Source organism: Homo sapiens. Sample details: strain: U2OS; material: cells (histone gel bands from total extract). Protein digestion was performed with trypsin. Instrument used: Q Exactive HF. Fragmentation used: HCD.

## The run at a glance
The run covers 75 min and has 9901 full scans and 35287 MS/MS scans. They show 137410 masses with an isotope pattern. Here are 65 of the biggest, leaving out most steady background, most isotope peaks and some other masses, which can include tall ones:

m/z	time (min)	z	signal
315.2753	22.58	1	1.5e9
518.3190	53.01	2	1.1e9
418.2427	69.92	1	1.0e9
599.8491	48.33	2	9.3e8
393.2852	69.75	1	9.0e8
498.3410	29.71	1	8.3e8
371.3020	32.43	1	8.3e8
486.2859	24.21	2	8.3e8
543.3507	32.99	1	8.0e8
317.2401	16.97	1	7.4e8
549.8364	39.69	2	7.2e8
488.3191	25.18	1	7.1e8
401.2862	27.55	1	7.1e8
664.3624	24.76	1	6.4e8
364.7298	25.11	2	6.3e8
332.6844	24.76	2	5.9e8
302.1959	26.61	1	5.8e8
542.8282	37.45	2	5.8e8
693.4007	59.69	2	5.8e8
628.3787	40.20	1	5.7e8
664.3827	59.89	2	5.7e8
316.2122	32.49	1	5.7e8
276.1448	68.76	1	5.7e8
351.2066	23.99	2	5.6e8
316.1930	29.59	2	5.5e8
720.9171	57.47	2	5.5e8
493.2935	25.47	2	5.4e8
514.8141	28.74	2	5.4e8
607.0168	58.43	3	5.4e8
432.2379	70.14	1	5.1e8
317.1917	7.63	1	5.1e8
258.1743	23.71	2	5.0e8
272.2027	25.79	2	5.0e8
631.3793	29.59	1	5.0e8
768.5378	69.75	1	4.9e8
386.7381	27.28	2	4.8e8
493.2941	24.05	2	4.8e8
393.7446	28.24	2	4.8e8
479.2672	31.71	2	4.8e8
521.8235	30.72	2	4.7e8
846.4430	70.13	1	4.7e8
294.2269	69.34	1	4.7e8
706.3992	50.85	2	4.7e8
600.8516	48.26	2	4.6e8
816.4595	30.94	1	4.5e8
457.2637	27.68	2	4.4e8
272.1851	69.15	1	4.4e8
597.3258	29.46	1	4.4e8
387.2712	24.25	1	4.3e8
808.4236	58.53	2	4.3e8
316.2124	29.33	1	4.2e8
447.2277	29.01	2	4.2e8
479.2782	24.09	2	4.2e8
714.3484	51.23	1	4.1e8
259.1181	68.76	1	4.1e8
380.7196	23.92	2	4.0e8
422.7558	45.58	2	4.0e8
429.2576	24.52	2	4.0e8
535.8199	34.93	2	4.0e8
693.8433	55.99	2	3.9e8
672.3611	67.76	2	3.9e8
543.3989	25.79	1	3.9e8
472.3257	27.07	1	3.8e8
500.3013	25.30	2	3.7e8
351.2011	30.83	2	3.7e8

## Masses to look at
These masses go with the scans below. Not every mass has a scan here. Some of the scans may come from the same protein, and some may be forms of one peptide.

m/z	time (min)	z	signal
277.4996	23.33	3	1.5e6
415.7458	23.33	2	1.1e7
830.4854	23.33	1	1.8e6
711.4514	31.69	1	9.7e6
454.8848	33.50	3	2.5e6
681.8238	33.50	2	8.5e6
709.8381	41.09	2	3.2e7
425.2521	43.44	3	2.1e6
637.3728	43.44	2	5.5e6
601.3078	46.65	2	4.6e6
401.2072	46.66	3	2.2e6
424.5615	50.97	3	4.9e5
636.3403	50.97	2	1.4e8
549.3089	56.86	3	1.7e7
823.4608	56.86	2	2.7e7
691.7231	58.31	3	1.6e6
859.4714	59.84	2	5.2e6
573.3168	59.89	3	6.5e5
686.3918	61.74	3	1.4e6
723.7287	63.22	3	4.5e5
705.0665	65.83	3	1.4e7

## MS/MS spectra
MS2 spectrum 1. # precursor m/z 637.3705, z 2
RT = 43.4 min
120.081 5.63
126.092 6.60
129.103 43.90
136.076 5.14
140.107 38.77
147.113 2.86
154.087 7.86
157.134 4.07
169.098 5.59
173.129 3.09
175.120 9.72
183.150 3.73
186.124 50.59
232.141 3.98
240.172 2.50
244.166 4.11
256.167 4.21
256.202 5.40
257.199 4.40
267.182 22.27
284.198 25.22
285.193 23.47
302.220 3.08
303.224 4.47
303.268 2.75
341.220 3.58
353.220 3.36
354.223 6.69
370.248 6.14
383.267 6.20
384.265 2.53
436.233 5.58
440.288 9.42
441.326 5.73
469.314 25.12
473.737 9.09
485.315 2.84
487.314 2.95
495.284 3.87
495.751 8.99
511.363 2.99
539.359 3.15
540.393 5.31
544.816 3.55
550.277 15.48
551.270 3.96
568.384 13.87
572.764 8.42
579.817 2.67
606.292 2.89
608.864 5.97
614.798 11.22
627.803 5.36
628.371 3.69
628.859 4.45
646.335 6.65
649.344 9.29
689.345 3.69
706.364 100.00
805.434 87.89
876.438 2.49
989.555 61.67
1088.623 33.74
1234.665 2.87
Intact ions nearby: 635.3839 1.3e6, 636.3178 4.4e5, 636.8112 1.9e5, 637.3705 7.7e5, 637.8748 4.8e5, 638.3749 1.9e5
Assignment: GKVK(prop)VGVNGFGR (very likely, 90%)
Source protein: Glyceraldehyde-3-phosphate dehydrogenase (GAPDH, P04406)
Assignments:
| m/z | ion |
|---|---|
| 706.364 | y7 |
| 805.434 | y8 |
| 989.555 | y9 |
| 186.124 | b2 |
| 1088.623 | y10 |
| 284.198 | internal-VK(prop) |
| 469.314 | b4 |
| 285.193 | b3 |
| 267.182 | b3-H2O |
| 550.277 | y5 |
| 568.384 | b5 |
| 175.120 | y1 |
| 440.288 | internal-VK(prop)VG |
| 649.344 | y6 |
| 383.267 | internal-VK(prop)V |
| 608.864 | y11 2+ |
| 120.081 | imm(F) |
| 169.098 | b2-NH3 |
| 436.233 | y4 |
| 256.202 | internal-VK(prop)-CO |
| 540.393 | a5 |
| 628.859 | p-NH3 2+ |
| 257.199 | a3 |
| 256.167 | internal-VGV |
| 232.141 | y2 |
| 495.284 | y9 2+ |
| 689.345 | y7-NH3 |
| 628.371 | p-H2O 2+ |
| 341.220 | internal-K(prop)VG |
| 544.816 | y10 2+ |
| 511.363 | internal-KVK(prop)V |

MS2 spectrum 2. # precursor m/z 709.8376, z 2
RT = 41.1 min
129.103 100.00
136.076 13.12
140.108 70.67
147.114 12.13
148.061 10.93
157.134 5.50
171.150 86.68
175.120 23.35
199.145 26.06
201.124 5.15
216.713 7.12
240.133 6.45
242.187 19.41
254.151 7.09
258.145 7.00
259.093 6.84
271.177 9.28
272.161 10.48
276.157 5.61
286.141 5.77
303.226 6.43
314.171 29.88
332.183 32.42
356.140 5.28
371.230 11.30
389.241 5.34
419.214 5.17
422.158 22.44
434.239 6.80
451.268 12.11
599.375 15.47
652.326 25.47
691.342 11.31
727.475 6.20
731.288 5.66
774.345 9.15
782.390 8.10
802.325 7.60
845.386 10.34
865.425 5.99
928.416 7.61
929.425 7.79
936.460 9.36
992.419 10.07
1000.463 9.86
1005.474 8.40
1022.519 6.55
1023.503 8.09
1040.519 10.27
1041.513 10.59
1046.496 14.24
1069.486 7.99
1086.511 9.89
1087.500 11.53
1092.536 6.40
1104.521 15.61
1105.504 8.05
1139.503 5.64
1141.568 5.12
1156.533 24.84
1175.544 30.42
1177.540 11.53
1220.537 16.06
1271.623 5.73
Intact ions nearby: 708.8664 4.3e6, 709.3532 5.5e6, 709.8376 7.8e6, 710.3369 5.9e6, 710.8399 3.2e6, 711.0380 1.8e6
Assignment: VVDLM(ox)AHMASK(lac)E (toss-up, 40%)
Source protein: Glyceraldehyde-3-phosphate dehydrogenase (GAPDH, P04406), if the peptide is right
Assignments:
| m/z | ion |
|---|---|
| 171.150 | a2 |
| 314.171 | b3 |
| 199.145 | b2 |
| 1156.533 | y10-CH4SO |
| 1220.537 | y10 |
| 1087.500 | y9-H2O |
| 148.061 | y1 |
| 1041.513 | y9-CH4SO |
| 845.386 | y7 |
| 992.419 | y8 |
| 774.345 | y6 |
| 782.390 | b7 |
| 1105.504 | y9 |
| 929.425 | y8-CH4SO 13C |
| 928.416 | y8-CH4SO |
| 1271.623 | b11 |
| 356.140 | internal-M(ox)AH |

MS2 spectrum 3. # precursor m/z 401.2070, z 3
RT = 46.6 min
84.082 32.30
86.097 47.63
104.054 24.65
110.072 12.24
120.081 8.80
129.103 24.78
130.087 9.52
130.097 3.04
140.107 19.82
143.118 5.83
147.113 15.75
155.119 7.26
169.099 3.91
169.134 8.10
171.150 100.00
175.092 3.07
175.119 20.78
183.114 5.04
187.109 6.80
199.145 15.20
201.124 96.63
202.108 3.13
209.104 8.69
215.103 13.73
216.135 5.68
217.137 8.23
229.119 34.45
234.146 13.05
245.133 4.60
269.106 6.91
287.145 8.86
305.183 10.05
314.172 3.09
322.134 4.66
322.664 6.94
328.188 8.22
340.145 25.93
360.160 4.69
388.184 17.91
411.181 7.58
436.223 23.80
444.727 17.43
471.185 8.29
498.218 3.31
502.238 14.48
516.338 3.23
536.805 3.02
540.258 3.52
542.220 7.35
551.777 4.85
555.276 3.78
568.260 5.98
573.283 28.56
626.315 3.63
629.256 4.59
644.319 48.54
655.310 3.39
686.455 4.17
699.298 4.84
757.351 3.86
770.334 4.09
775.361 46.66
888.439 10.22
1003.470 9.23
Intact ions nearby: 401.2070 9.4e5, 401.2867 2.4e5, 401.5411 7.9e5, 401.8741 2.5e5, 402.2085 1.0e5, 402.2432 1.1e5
Assignment: VVDLMAHMASK (near certain, 99%)
Source protein: Glyceraldehyde-3-phosphate dehydrogenase (GAPDH, P04406)
Assignments:
| m/z | ion |
|---|---|
| 171.150 | a2 |
| 201.124 | internal-DL-CO |
| 644.319 | y6 |
| 86.097 | imm(L/I) |
| 775.361 | y7 |
| 229.119 | internal-DL |
| 84.082 | imm(K-NH3) |
| 573.283 | y5 |
| 340.145 | internal-MAH |
| 129.103 | y1-H2O |
| 104.054 | imm(M) |
| 436.223 | y4 |
| 388.184 | y7 2+ |
| 444.727 | y8 2+ |
| 147.113 | y1 |
| 199.145 | b2 |
| 502.238 | y9 2+ |
| 215.103 | internal-VD |
| 234.146 | y2 |
| 110.072 | imm(H) |
| 888.439 | y8 |
| 305.183 | y3 |
| 130.087 | y1-NH3 |
| 1003.470 | y9 |
| 287.145 | y5 2+ |
| 209.104 | internal-AH |
| 471.185 | internal-MAHM |
| 217.137 | internal-LM-CO |
| 328.188 | internal-VDL |
| 411.181 | internal-AHMA |
| 322.664 | y6 2+ |
| 269.106 | internal-HM |
| 187.109 | internal-VD-CO |
| 216.135 | y2-H2O |
| 551.777 | y10 2+ |
| 360.160 | internal-DLM |
| 245.133 | internal-LM |
| 757.351 | y7-H2O |
| 555.276 | y5-H2O |
| 626.315 | y6-H2O |
| 314.172 | b3 |

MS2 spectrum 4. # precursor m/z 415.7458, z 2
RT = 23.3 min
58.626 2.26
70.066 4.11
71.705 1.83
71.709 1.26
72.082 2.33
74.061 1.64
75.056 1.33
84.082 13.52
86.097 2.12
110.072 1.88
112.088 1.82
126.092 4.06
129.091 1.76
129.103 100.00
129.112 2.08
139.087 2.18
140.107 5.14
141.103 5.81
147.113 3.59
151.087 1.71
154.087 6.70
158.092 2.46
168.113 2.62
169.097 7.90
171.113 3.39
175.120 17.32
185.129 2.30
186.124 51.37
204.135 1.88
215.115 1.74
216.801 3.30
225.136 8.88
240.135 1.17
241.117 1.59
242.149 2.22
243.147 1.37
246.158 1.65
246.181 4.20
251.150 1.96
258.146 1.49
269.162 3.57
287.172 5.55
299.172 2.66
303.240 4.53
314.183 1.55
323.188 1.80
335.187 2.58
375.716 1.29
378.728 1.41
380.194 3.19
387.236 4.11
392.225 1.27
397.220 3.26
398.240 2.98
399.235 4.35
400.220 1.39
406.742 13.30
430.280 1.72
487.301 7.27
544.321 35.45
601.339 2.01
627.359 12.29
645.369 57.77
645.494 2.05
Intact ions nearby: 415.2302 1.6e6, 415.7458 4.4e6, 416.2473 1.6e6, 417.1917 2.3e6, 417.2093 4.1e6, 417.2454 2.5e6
Assignment: GKTGGK(prop)AR (very likely, 90%)
Source protein: Histone H2AX (H2AX, P16104)
Assignments:
| m/z | ion |
|---|---|
| 645.369 | y6 |
| 186.124 | b2 |
| 544.321 | y5 |
| 175.120 | y1 |
| 84.082 | imm(K-NH3) |
| 406.742 | p-H2O 2+ |
| 627.359 | y6-H2O |
| 169.097 | b2-NH3 |
| 487.301 | y4 |
| 287.172 | b3 |
| 387.236 | y7 2+ |
| 269.162 | b3-H2O |
| 299.172 | internal-GGK(prop) |
| 168.113 | b2-H2O |
| 158.092 | y1-NH3 |
| 242.149 | internal-GK(prop) |
| 112.088 | imm(R-NH3) |
| 323.188 | y6 2+ |
| 430.280 | y3 |
| 246.158 | y2 |
| 74.061 | imm(T) |
| 314.183 | y6-H2O 2+ |
| 400.220 | internal-TGGK(prop) |

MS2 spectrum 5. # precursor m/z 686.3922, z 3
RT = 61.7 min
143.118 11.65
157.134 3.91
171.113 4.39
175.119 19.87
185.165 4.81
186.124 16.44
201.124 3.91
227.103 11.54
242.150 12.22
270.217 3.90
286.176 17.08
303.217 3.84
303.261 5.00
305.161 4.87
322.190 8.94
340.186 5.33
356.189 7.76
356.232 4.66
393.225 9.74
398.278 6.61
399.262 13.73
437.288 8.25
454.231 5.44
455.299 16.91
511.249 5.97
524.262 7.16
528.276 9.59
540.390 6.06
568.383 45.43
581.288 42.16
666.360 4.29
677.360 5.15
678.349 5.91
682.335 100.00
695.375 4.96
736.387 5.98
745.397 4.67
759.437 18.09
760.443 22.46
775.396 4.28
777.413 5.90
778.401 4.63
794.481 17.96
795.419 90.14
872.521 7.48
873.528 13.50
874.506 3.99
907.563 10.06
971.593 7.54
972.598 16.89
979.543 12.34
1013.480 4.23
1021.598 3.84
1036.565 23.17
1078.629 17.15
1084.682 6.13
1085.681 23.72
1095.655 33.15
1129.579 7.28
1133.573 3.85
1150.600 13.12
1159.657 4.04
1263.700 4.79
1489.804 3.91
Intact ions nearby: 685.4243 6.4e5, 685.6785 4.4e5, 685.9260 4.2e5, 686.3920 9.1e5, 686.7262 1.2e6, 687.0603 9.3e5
Assignment: AVGKVIPELNGK(prop)LTGMAFR (very likely, 90%)
Source protein: Glyceraldehyde-3-phosphate dehydrogenase (GAPDH, P04406)
Assignments:
| m/z | ion |
|---|---|
| 682.335 | y6 |
| 795.419 | y7 |
| 568.383 | b6 |
| 581.288 | y5 |
| 1036.565 | y9 |
| 175.119 | y1 |
| 794.481 | b8 |
| 1078.629 | b11 |
| 455.299 | b5 |
| 186.124 | internal-GK |
| 399.262 | internal-K(prop)LT |
| 1150.600 | y10 |
| 979.543 | y8 |
| 242.150 | internal-GK(prop) |
| 143.118 | a2 |
| 227.103 | internal-PE |
| 907.563 | b9 |
| 393.225 | y3 |
| 322.190 | y2 |
| 437.288 | b5-H2O |
| 524.262 | y4 |
| 398.278 | internal-GKVI |
| 540.390 | a6 |
| 736.387 | y13-H2O 2+ |
| 511.249 | internal-PELNG |
| 777.413 | y7-H2O |
| 454.231 | internal-PELN |
| 340.186 | internal-IPE |
| 695.375 | internal-PELNGK(prop) |
| 305.161 | y2-NH3 |
| 1263.700 | y11 |
| 745.397 | y13 2+ |
| 356.232 | b4 |
| 778.401 | y7-NH3 |
| 171.113 | b2 |
| 1133.573 | y10-NH3 |
| 1021.598 | b10 |

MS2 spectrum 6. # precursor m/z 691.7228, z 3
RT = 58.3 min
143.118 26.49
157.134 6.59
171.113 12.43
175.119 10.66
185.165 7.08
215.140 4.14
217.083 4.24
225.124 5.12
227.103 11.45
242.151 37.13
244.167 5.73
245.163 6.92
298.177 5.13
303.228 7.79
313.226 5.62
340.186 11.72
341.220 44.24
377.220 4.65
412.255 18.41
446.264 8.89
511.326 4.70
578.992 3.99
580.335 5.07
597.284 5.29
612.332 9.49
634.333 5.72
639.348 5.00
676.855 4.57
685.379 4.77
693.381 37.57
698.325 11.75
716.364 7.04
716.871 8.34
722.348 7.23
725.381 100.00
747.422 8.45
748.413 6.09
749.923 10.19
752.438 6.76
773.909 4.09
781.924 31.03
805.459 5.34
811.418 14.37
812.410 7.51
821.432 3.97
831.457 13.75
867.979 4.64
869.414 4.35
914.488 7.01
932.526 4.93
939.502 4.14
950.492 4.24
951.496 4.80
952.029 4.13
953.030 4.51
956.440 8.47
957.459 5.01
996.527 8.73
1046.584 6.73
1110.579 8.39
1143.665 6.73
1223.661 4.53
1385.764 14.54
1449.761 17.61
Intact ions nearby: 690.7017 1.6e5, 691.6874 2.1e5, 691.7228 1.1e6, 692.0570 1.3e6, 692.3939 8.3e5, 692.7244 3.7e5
Against scan 5, the neutral mass is about 15.99 Da heavier. Shared peaks include scan 5's b2 and y1. Moved by the same mass: scan 5's y5 to 597.284, y6 to 698.325, y7 to 811.418.
Assignment: AVGK(prop)VIPELNGKLTGM(ox)AFR (very likely, 90%)
Source protein: Glyceraldehyde-3-phosphate dehydrogenase (GAPDH, P04406)
Assignments:
| m/z | ion |
|---|---|
| 725.381 | y13 2+ |
| 341.220 | internal-VGK(prop) |
| 693.381 | y13-CH4SO 2+ |
| 242.151 | internal-GK(prop) |
| 781.924 | y14 2+ |
| 143.118 | a2 |
| 412.255 | b4 |
| 1449.761 | y13 |
| 1385.764 | y13-CH4SO |
| 811.418 | y7 |
| 831.457 | y15 2+ |
| 171.113 | b2 |
| 698.325 | y6 |
| 340.186 | internal-IPE |
| 227.103 | internal-PE |
| 175.119 | y1 |
| 749.923 | y14-CH4SO 2+ |
| 612.332 | y11 2+ |
| 996.527 | y9 |
| 747.422 | y7-CH4SO |
| 1110.579 | y10 |
| 716.871 | y13-NH3 2+ |
| 634.333 | y6-CH4SO |
| 597.284 | y5 |
| 580.335 | y11-CH4SO 2+ |
| 639.348 | internal-PELNGK |
| 511.326 | b5 |
| 867.979 | b17-NH3 2+ |
| 676.855 | y12 2+ |
| 1223.661 | y11 |
| 939.502 | y8 |
| 215.140 | internal-LT |
| 952.029 | y17 2+ |

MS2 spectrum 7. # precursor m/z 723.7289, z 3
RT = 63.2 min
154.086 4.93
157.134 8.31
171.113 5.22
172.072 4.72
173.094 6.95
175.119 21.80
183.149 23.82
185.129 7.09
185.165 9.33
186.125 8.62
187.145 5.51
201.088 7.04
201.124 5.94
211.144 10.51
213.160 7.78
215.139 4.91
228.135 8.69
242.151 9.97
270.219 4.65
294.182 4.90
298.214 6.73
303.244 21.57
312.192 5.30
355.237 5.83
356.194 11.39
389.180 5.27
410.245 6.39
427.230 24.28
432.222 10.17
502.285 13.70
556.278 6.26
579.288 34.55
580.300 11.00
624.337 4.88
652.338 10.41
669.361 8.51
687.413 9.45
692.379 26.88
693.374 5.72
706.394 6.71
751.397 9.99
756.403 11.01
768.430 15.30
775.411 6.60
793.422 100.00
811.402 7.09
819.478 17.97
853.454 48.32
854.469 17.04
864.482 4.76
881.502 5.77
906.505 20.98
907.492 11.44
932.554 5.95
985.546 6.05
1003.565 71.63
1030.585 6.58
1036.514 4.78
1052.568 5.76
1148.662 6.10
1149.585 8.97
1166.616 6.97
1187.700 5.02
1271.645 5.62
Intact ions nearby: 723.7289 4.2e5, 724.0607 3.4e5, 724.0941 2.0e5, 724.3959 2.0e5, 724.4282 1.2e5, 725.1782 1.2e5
Assignment: AENGK(prop)LVINGNPITIFQER (very likely, 85%)
Source protein: Glyceraldehyde-3-phosphate dehydrogenase (GAPDH, P04406)
Assignments:
| m/z | ion |
|---|---|
| 793.422 | y6 |
| 1003.565 | y8 |
| 579.288 | y4 |
| 692.379 | y5 |
| 183.149 | internal-PI-CO |
| 175.119 | y1 |
| 906.505 | y7 |
| 768.430 | b7 |
| 502.285 | y8 2+ |
| 356.194 | internal-NGK(prop) |
| 211.144 | internal-PI |
| 652.338 | b6-NH3 |
| 432.222 | y3 |
| 751.397 | b7-NH3 |
| 242.151 | internal-GK(prop) |
| 185.165 | internal-LV-CO |
| 1149.585 | b11-NH3 |
| 228.135 | internal-IN |
| 669.361 | b6 |
| 213.160 | internal-LV |
| 201.088 | b2 |
| 1166.616 | b11 |
| 173.094 | a2 |
| 298.214 | internal-K(prop)L |
| 775.411 | y6-H2O |
| 556.278 | b5 |
| 985.546 | y8-H2O |
| 355.237 | internal-GK(prop)L |
| 881.502 | b8 |
| 1052.568 | b10 |
| 1271.645 | y11-NH3 |
| 187.145 | internal-IT-CO |
| 312.192 | internal-PIT |
| 215.139 | internal-IT |
| 294.182 | internal-PIT-H2O |
| 864.482 | b8-NH3 |
| 172.072 | internal-NG |
| 270.219 | internal-K(prop)L-CO |

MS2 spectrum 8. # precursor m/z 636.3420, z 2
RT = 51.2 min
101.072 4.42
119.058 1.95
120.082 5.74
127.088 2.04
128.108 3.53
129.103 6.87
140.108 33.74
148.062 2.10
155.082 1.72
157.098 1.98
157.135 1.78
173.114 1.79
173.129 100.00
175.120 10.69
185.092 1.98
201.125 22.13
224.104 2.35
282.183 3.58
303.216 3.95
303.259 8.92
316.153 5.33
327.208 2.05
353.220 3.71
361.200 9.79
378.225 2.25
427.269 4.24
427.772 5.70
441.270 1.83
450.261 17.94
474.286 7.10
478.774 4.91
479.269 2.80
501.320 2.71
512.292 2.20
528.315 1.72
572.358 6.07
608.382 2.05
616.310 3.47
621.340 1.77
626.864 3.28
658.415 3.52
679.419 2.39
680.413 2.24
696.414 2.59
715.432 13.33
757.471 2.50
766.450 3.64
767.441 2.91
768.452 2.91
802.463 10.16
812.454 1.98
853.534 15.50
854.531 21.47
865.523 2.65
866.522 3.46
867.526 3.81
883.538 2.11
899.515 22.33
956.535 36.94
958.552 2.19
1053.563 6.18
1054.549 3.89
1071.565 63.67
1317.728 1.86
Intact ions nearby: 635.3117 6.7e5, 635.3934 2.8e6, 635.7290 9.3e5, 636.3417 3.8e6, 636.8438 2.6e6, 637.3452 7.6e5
Assignment: TVDGPSGK(prop)LWR (very likely, 90%)
Source protein: Glyceraldehyde-3-phosphate dehydrogenase (GAPDH, P04406)
Assignments:
| m/z | ion |
|---|---|
| 173.129 | a2 |
| 1071.565 | y9 |
| 956.535 | y8 |
| 899.515 | y7 |
| 201.125 | b2 |
| 450.261 | y7 2+ |
| 715.432 | y5 |
| 175.120 | y1 |
| 802.463 | y6 |
| 361.200 | y2 |
| 474.286 | y3 |
| 1053.563 | y9-H2O |
| 316.153 | b3 |
| 478.774 | y8 2+ |
| 1054.549 | y9-NH3 |
| 658.415 | y4 |
| 127.088 | internal-GP-CO |
| 185.092 | internal-PS |
| 157.098 | internal-PS-CO |
| 155.082 | internal-GP |

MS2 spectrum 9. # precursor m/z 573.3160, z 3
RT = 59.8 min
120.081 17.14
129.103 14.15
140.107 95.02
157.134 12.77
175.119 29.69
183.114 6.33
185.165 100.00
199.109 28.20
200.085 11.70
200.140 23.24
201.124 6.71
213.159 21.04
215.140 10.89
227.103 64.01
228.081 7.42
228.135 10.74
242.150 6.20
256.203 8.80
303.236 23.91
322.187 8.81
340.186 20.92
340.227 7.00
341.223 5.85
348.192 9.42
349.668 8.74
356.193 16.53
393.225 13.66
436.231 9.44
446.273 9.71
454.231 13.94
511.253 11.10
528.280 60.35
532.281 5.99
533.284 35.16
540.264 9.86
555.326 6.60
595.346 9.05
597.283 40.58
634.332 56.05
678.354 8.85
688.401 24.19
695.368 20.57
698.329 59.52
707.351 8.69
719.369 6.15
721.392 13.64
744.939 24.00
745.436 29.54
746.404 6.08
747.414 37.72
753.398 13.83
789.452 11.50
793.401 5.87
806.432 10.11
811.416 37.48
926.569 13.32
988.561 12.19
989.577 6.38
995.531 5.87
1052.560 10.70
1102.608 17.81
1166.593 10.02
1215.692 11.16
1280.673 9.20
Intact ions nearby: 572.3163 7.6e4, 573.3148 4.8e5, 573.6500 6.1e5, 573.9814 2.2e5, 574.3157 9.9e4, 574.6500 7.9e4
Compared with scan 6, this peptide measures about 355.22 Da lighter. Recurring here: scan 6's y1, y5, y6 and y7.
Assignment: VIPELNGK(prop)LTGM(ox)AFR (very likely, 90%)
Source protein: Glyceraldehyde-3-phosphate dehydrogenase (GAPDH, P04406)
Assignments:
| m/z | ion |
|---|---|
| 185.165 | a2 |
| 698.329 | y6 |
| 634.332 | y6-CH4SO |
| 597.283 | y5 |
| 747.414 | y7-CH4SO |
| 811.416 | y7 |
| 533.284 | y5-CH4SO |
| 175.119 | y1 |
| 213.159 | b2 |
| 340.186 | internal-IPE |
| 695.368 | internal-PELNGK(prop) |
| 1102.608 | y10-CH4SO |
| 120.081 | imm(F) |
| 356.193 | internal-NGK(prop) |
| 454.231 | internal-PELN |
| 753.398 | y13 2+ |
| 393.225 | y3 |
| 721.392 | y13-CH4SO 2+ |
| 988.561 | y9-CH4SO |
| 1215.692 | y11-CH4SO |
| 511.253 | internal-PELNG |
| 1052.560 | y9 |
| 1166.593 | y10 |
| 540.264 | y4 |
| 322.187 | y2 |
| 349.668 | y6 2+ |
| 793.401 | y7-H2O |
| 995.531 | y8 |

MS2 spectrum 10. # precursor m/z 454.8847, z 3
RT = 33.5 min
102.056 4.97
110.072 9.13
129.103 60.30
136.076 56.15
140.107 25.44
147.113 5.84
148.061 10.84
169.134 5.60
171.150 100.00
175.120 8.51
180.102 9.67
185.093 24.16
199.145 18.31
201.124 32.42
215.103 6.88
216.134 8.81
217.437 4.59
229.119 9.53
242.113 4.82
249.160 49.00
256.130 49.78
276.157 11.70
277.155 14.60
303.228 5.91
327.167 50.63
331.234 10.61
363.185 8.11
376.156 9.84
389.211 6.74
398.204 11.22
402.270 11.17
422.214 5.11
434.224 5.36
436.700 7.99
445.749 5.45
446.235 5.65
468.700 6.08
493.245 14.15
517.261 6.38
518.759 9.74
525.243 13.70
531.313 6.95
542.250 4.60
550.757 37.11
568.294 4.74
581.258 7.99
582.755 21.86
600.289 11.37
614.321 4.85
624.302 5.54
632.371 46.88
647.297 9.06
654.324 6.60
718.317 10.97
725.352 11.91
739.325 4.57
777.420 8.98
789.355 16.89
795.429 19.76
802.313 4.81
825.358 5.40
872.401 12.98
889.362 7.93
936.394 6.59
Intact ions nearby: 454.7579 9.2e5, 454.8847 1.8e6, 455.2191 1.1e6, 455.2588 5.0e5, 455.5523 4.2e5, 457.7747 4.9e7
Against scan 3, this peptide measures about 161.03 Da heavier. Recurring here: that scan's b2. Moved by the same mass, divided by the ion's charge: that scan's y7 to 936.394 (y8 here), y7 2+ to 468.700 (y8 2+ here), y8 2+ to 525.243 (y9 2+ here), y9 2+ to 582.755 (y10 2+ here).
Assignment: VVDLM(ox)AHM(ox)ASKE (near certain, 99%)
Source protein: Glyceraldehyde-3-phosphate dehydrogenase (GAPDH, P04406)
Assignments:
| m/z | ion |
|---|---|
| 171.150 | a2 |
| 550.757 | y10-CH4SO 2+ |
| 582.755 | y10 2+ |
| 199.145 | b2 |
| 789.355 | y7 |
| 493.245 | y9-CH4SO 2+ |
| 525.243 | y9 2+ |
| 276.157 | y2 |
| 718.317 | y6 |
| 148.061 | y1 |
| 376.156 | internal-DLM(ox) |
| 110.072 | imm(H) |
| 363.185 | y3 |
| 436.700 | y8-CH4SO 2+ |
| 581.258 | y5 |
| 654.324 | y6-CH4SO |
| 936.394 | y8 |
| 517.261 | y5-CH4SO |
| 468.700 | y8 2+ |
| 434.224 | y4 |
| 102.056 | imm(E) |

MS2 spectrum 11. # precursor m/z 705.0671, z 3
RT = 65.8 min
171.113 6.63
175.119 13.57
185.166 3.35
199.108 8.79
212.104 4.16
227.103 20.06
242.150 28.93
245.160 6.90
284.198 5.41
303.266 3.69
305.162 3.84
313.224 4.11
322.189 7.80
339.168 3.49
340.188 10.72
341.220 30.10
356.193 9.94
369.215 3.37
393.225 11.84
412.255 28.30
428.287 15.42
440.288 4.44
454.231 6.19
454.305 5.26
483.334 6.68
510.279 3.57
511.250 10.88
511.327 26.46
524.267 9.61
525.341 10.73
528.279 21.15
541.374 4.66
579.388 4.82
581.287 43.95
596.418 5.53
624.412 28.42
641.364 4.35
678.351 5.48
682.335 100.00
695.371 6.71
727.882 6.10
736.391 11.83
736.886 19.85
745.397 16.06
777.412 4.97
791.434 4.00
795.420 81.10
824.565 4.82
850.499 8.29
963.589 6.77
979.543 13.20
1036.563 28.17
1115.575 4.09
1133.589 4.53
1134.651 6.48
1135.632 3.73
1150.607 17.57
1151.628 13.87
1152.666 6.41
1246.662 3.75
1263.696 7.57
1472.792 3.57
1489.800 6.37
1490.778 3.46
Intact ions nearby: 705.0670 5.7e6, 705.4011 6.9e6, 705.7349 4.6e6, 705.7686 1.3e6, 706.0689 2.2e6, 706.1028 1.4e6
Compared with scan 5, this peptide measures about 56.02 Da heavier. The peaks in common include that scan's y5, y6, y7, y8, y9, y10, y11 and y13 2+. Moved by the same mass: that scan's b4 to 412.255, b5 to 511.327, b6 to 624.412, b8 to 850.499, b9 to 963.589.
Assignment: AVGK(prop)VIPELNGK(prop)LTGMAFR (very likely, 90%)
Source protein: Glyceraldehyde-3-phosphate dehydrogenase (GAPDH, P04406)
Assignments:
| m/z | ion |
|---|---|
| 682.335 | y6 |
| 795.420 | y7 |
| 581.287 | y5 |
| 341.220 | internal-VGK(prop) |
| 242.150 | internal-GK(prop) |
| 624.412 | b6 |
| 412.255 | b4 |
| 1036.563 | y9 |
| 511.327 | b5 |
| 227.103 | internal-PE |
| 736.886 | y13-NH3 2+ |
| 1150.607 | y10 |
| 745.397 | y13 2+ |
| 175.119 | y1 |
| 979.543 | y8 |
| 393.225 | y3 |
| 736.391 | y13-H2O 2+ |
| 511.250 | internal-PELNG |
| 340.188 | internal-IPE |
| 356.193 | internal-NGK(prop) |
| 524.267 | y4 |
| 199.108 | internal-PE-CO |
| 850.499 | b8 |
| 322.189 | y2 |
| 1263.696 | y11 |
| 963.589 | b9 |
| 695.371 | internal-PELNGK(prop) |
| 171.113 | b2 |
| 1134.651 | b11 |
| 1489.800 | y13 |
| 454.231 | internal-PELN |
| 596.418 | a6 |
| 284.198 | internal-K(prop)V |
| 454.305 | internal-GK(prop)VI |
| 777.412 | y7-H2O |
| 1133.589 | y10-NH3 |
| 440.288 | internal-VGK(prop)V |
| 305.162 | y2-NH3 |
| 1246.662 | y11-NH3 |

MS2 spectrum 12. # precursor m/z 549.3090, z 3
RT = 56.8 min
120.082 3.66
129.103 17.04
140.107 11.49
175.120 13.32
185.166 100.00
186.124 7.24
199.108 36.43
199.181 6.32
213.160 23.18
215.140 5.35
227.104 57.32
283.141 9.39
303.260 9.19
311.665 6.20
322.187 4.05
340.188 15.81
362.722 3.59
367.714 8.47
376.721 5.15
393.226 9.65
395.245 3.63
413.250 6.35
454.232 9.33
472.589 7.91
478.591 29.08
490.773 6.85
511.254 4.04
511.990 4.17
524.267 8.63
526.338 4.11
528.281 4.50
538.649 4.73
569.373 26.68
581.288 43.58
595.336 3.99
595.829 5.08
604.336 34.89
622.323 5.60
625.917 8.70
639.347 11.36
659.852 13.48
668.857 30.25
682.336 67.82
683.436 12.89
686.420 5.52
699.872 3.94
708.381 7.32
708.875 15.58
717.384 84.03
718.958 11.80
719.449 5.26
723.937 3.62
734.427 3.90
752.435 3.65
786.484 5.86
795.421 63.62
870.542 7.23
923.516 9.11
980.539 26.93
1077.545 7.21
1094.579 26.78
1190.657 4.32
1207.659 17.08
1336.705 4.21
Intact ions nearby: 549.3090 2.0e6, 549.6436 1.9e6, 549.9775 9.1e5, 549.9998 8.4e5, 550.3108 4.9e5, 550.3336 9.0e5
Relative to scan 9, this peptide measures about 72.02 Da lighter. Shared peaks include scan 9's b2, y1, y2 and y3. Moved by the same mass, divided by the ion's charge: that scan's y8 to 923.516, y9 to 980.539, y10 to 1094.579, y13 2+ to 717.384.
Assignment: VIPELNGKLTGMAFR (near certain, 99%)
Source protein: Glyceraldehyde-3-phosphate dehydrogenase (GAPDH, P04406)
Assignments:
| m/z | ion |
|---|---|
| 185.166 | a2 |
| 717.384 | y13 2+ |
| 682.336 | y6 |
| 795.421 | y7 |
| 227.104 | internal-PE |
| 581.288 | y5 |
| 199.108 | internal-PE-CO |
| 604.336 | y11 2+ |
| 668.857 | y12 2+ |
| 478.591 | y13 3+ |
| 980.539 | y9 |
| 1094.579 | y10 |
| 213.160 | b2 |
| 1207.659 | y11 |
| 340.188 | internal-IPE |
| 708.875 | y13-NH3 2+ |
| 659.852 | y12-H2O 2+ |
| 175.120 | y1 |
| 639.347 | internal-PELNGK |
| 393.226 | y3 |
| 454.232 | internal-PELN |
| 923.516 | y8 |
| 524.267 | y4 |
| 708.381 | y13-H2O 2+ |
| 186.124 | internal-GK |
| 1077.545 | y10-NH3 |
| 490.773 | y9 2+ |
| 413.250 | internal-LNGK |
| 215.140 | internal-LT |
| 595.829 | y11-NH3 2+ |
| 1336.705 | y12 |
| 322.187 | y2 |
| 511.254 | internal-PELNG |
| 595.336 | y11-H2O 2+ |
| 120.082 | imm(F) |

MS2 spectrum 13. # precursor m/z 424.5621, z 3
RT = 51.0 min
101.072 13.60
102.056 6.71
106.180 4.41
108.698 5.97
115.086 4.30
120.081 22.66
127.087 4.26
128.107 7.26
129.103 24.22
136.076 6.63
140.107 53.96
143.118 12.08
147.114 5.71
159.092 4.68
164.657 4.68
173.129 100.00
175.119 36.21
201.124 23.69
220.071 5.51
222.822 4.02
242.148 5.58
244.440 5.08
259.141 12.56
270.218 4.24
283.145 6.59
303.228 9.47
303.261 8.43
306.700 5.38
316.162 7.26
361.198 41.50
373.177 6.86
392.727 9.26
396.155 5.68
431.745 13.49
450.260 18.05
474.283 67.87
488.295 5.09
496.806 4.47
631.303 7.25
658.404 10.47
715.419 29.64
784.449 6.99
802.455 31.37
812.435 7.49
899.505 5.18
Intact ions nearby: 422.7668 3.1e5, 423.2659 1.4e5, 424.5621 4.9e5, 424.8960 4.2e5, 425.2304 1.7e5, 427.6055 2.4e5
The same neutral mass as scan 8, at another charge and at about the same time. Recurring here: that scan's y1, y2, y3, y4, y5, y6, y7 and y7 2+.
Assignment: TVDGPSGK(prop)LWR (very likely, 90%)
Source protein: Glyceraldehyde-3-phosphate dehydrogenase (GAPDH, P04406)
Assignments:
| m/z | ion |
|---|---|
| 173.129 | a2 |
| 474.283 | y3 |
| 361.198 | y2 |
| 175.119 | y1 |
| 802.455 | y6 |
| 715.419 | y5 |
| 201.124 | b2 |
| 450.260 | y7 2+ |
| 658.404 | y4 |
| 392.727 | y6-H2O 2+ |
| 784.449 | y6-H2O |
| 373.177 | b4 |
| 242.148 | internal-GK(prop) |
| 899.505 | y7 |
| 159.092 | imm(W) |

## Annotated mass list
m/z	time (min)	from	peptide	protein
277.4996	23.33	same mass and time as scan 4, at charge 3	GKTGGK(prop)AR	H2AX
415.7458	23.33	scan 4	GKTGGK(prop)AR	H2AX
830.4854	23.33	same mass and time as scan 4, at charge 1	GKTGGK(prop)AR	H2AX
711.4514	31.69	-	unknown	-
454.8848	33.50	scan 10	VVDLM(ox)AHM(ox)ASKE	GAPDH
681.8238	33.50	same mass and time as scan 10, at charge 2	VVDLM(ox)AHM(ox)ASKE	GAPDH
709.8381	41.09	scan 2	VVDLM(ox)AHMASK(lac)E (only a guess)	GAPDH, if the peptide is right
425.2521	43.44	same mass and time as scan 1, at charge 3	GKVK(prop)VGVNGFGR	GAPDH
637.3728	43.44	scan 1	GKVK(prop)VGVNGFGR	GAPDH
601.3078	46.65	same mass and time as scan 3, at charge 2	VVDLMAHMASK	GAPDH
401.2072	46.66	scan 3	VVDLMAHMASK	GAPDH
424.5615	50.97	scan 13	TVDGPSGK(prop)LWR	GAPDH
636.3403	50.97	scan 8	TVDGPSGK(prop)LWR	GAPDH
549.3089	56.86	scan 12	VIPELNGKLTGMAFR	GAPDH
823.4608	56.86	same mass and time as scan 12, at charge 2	VIPELNGKLTGMAFR	GAPDH
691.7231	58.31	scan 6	AVGK(prop)VIPELNGKLTGM(ox)AFR	GAPDH
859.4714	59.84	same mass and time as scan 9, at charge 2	VIPELNGK(prop)LTGM(ox)AFR	GAPDH
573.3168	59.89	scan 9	VIPELNGK(prop)LTGM(ox)AFR	GAPDH
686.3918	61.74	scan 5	AVGKVIPELNGK(prop)LTGMAFR	GAPDH
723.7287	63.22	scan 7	AENGK(prop)LVINGNPITIFQER	GAPDH
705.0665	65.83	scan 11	AVGK(prop)VIPELNGK(prop)LTGMAFR	GAPDH

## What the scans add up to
- Scans 1, 3, 5, 6, 7, 8, 9, 10, 11, 12 and 13: 7 peptides of Glyceraldehyde-3-phosphate dehydrogenase (GAPDH, P04406). These scans cover residues 2-13, 62-80, 187-197, 216-234 and 324-335 of its 335 residues. Scan 2 may belong here too.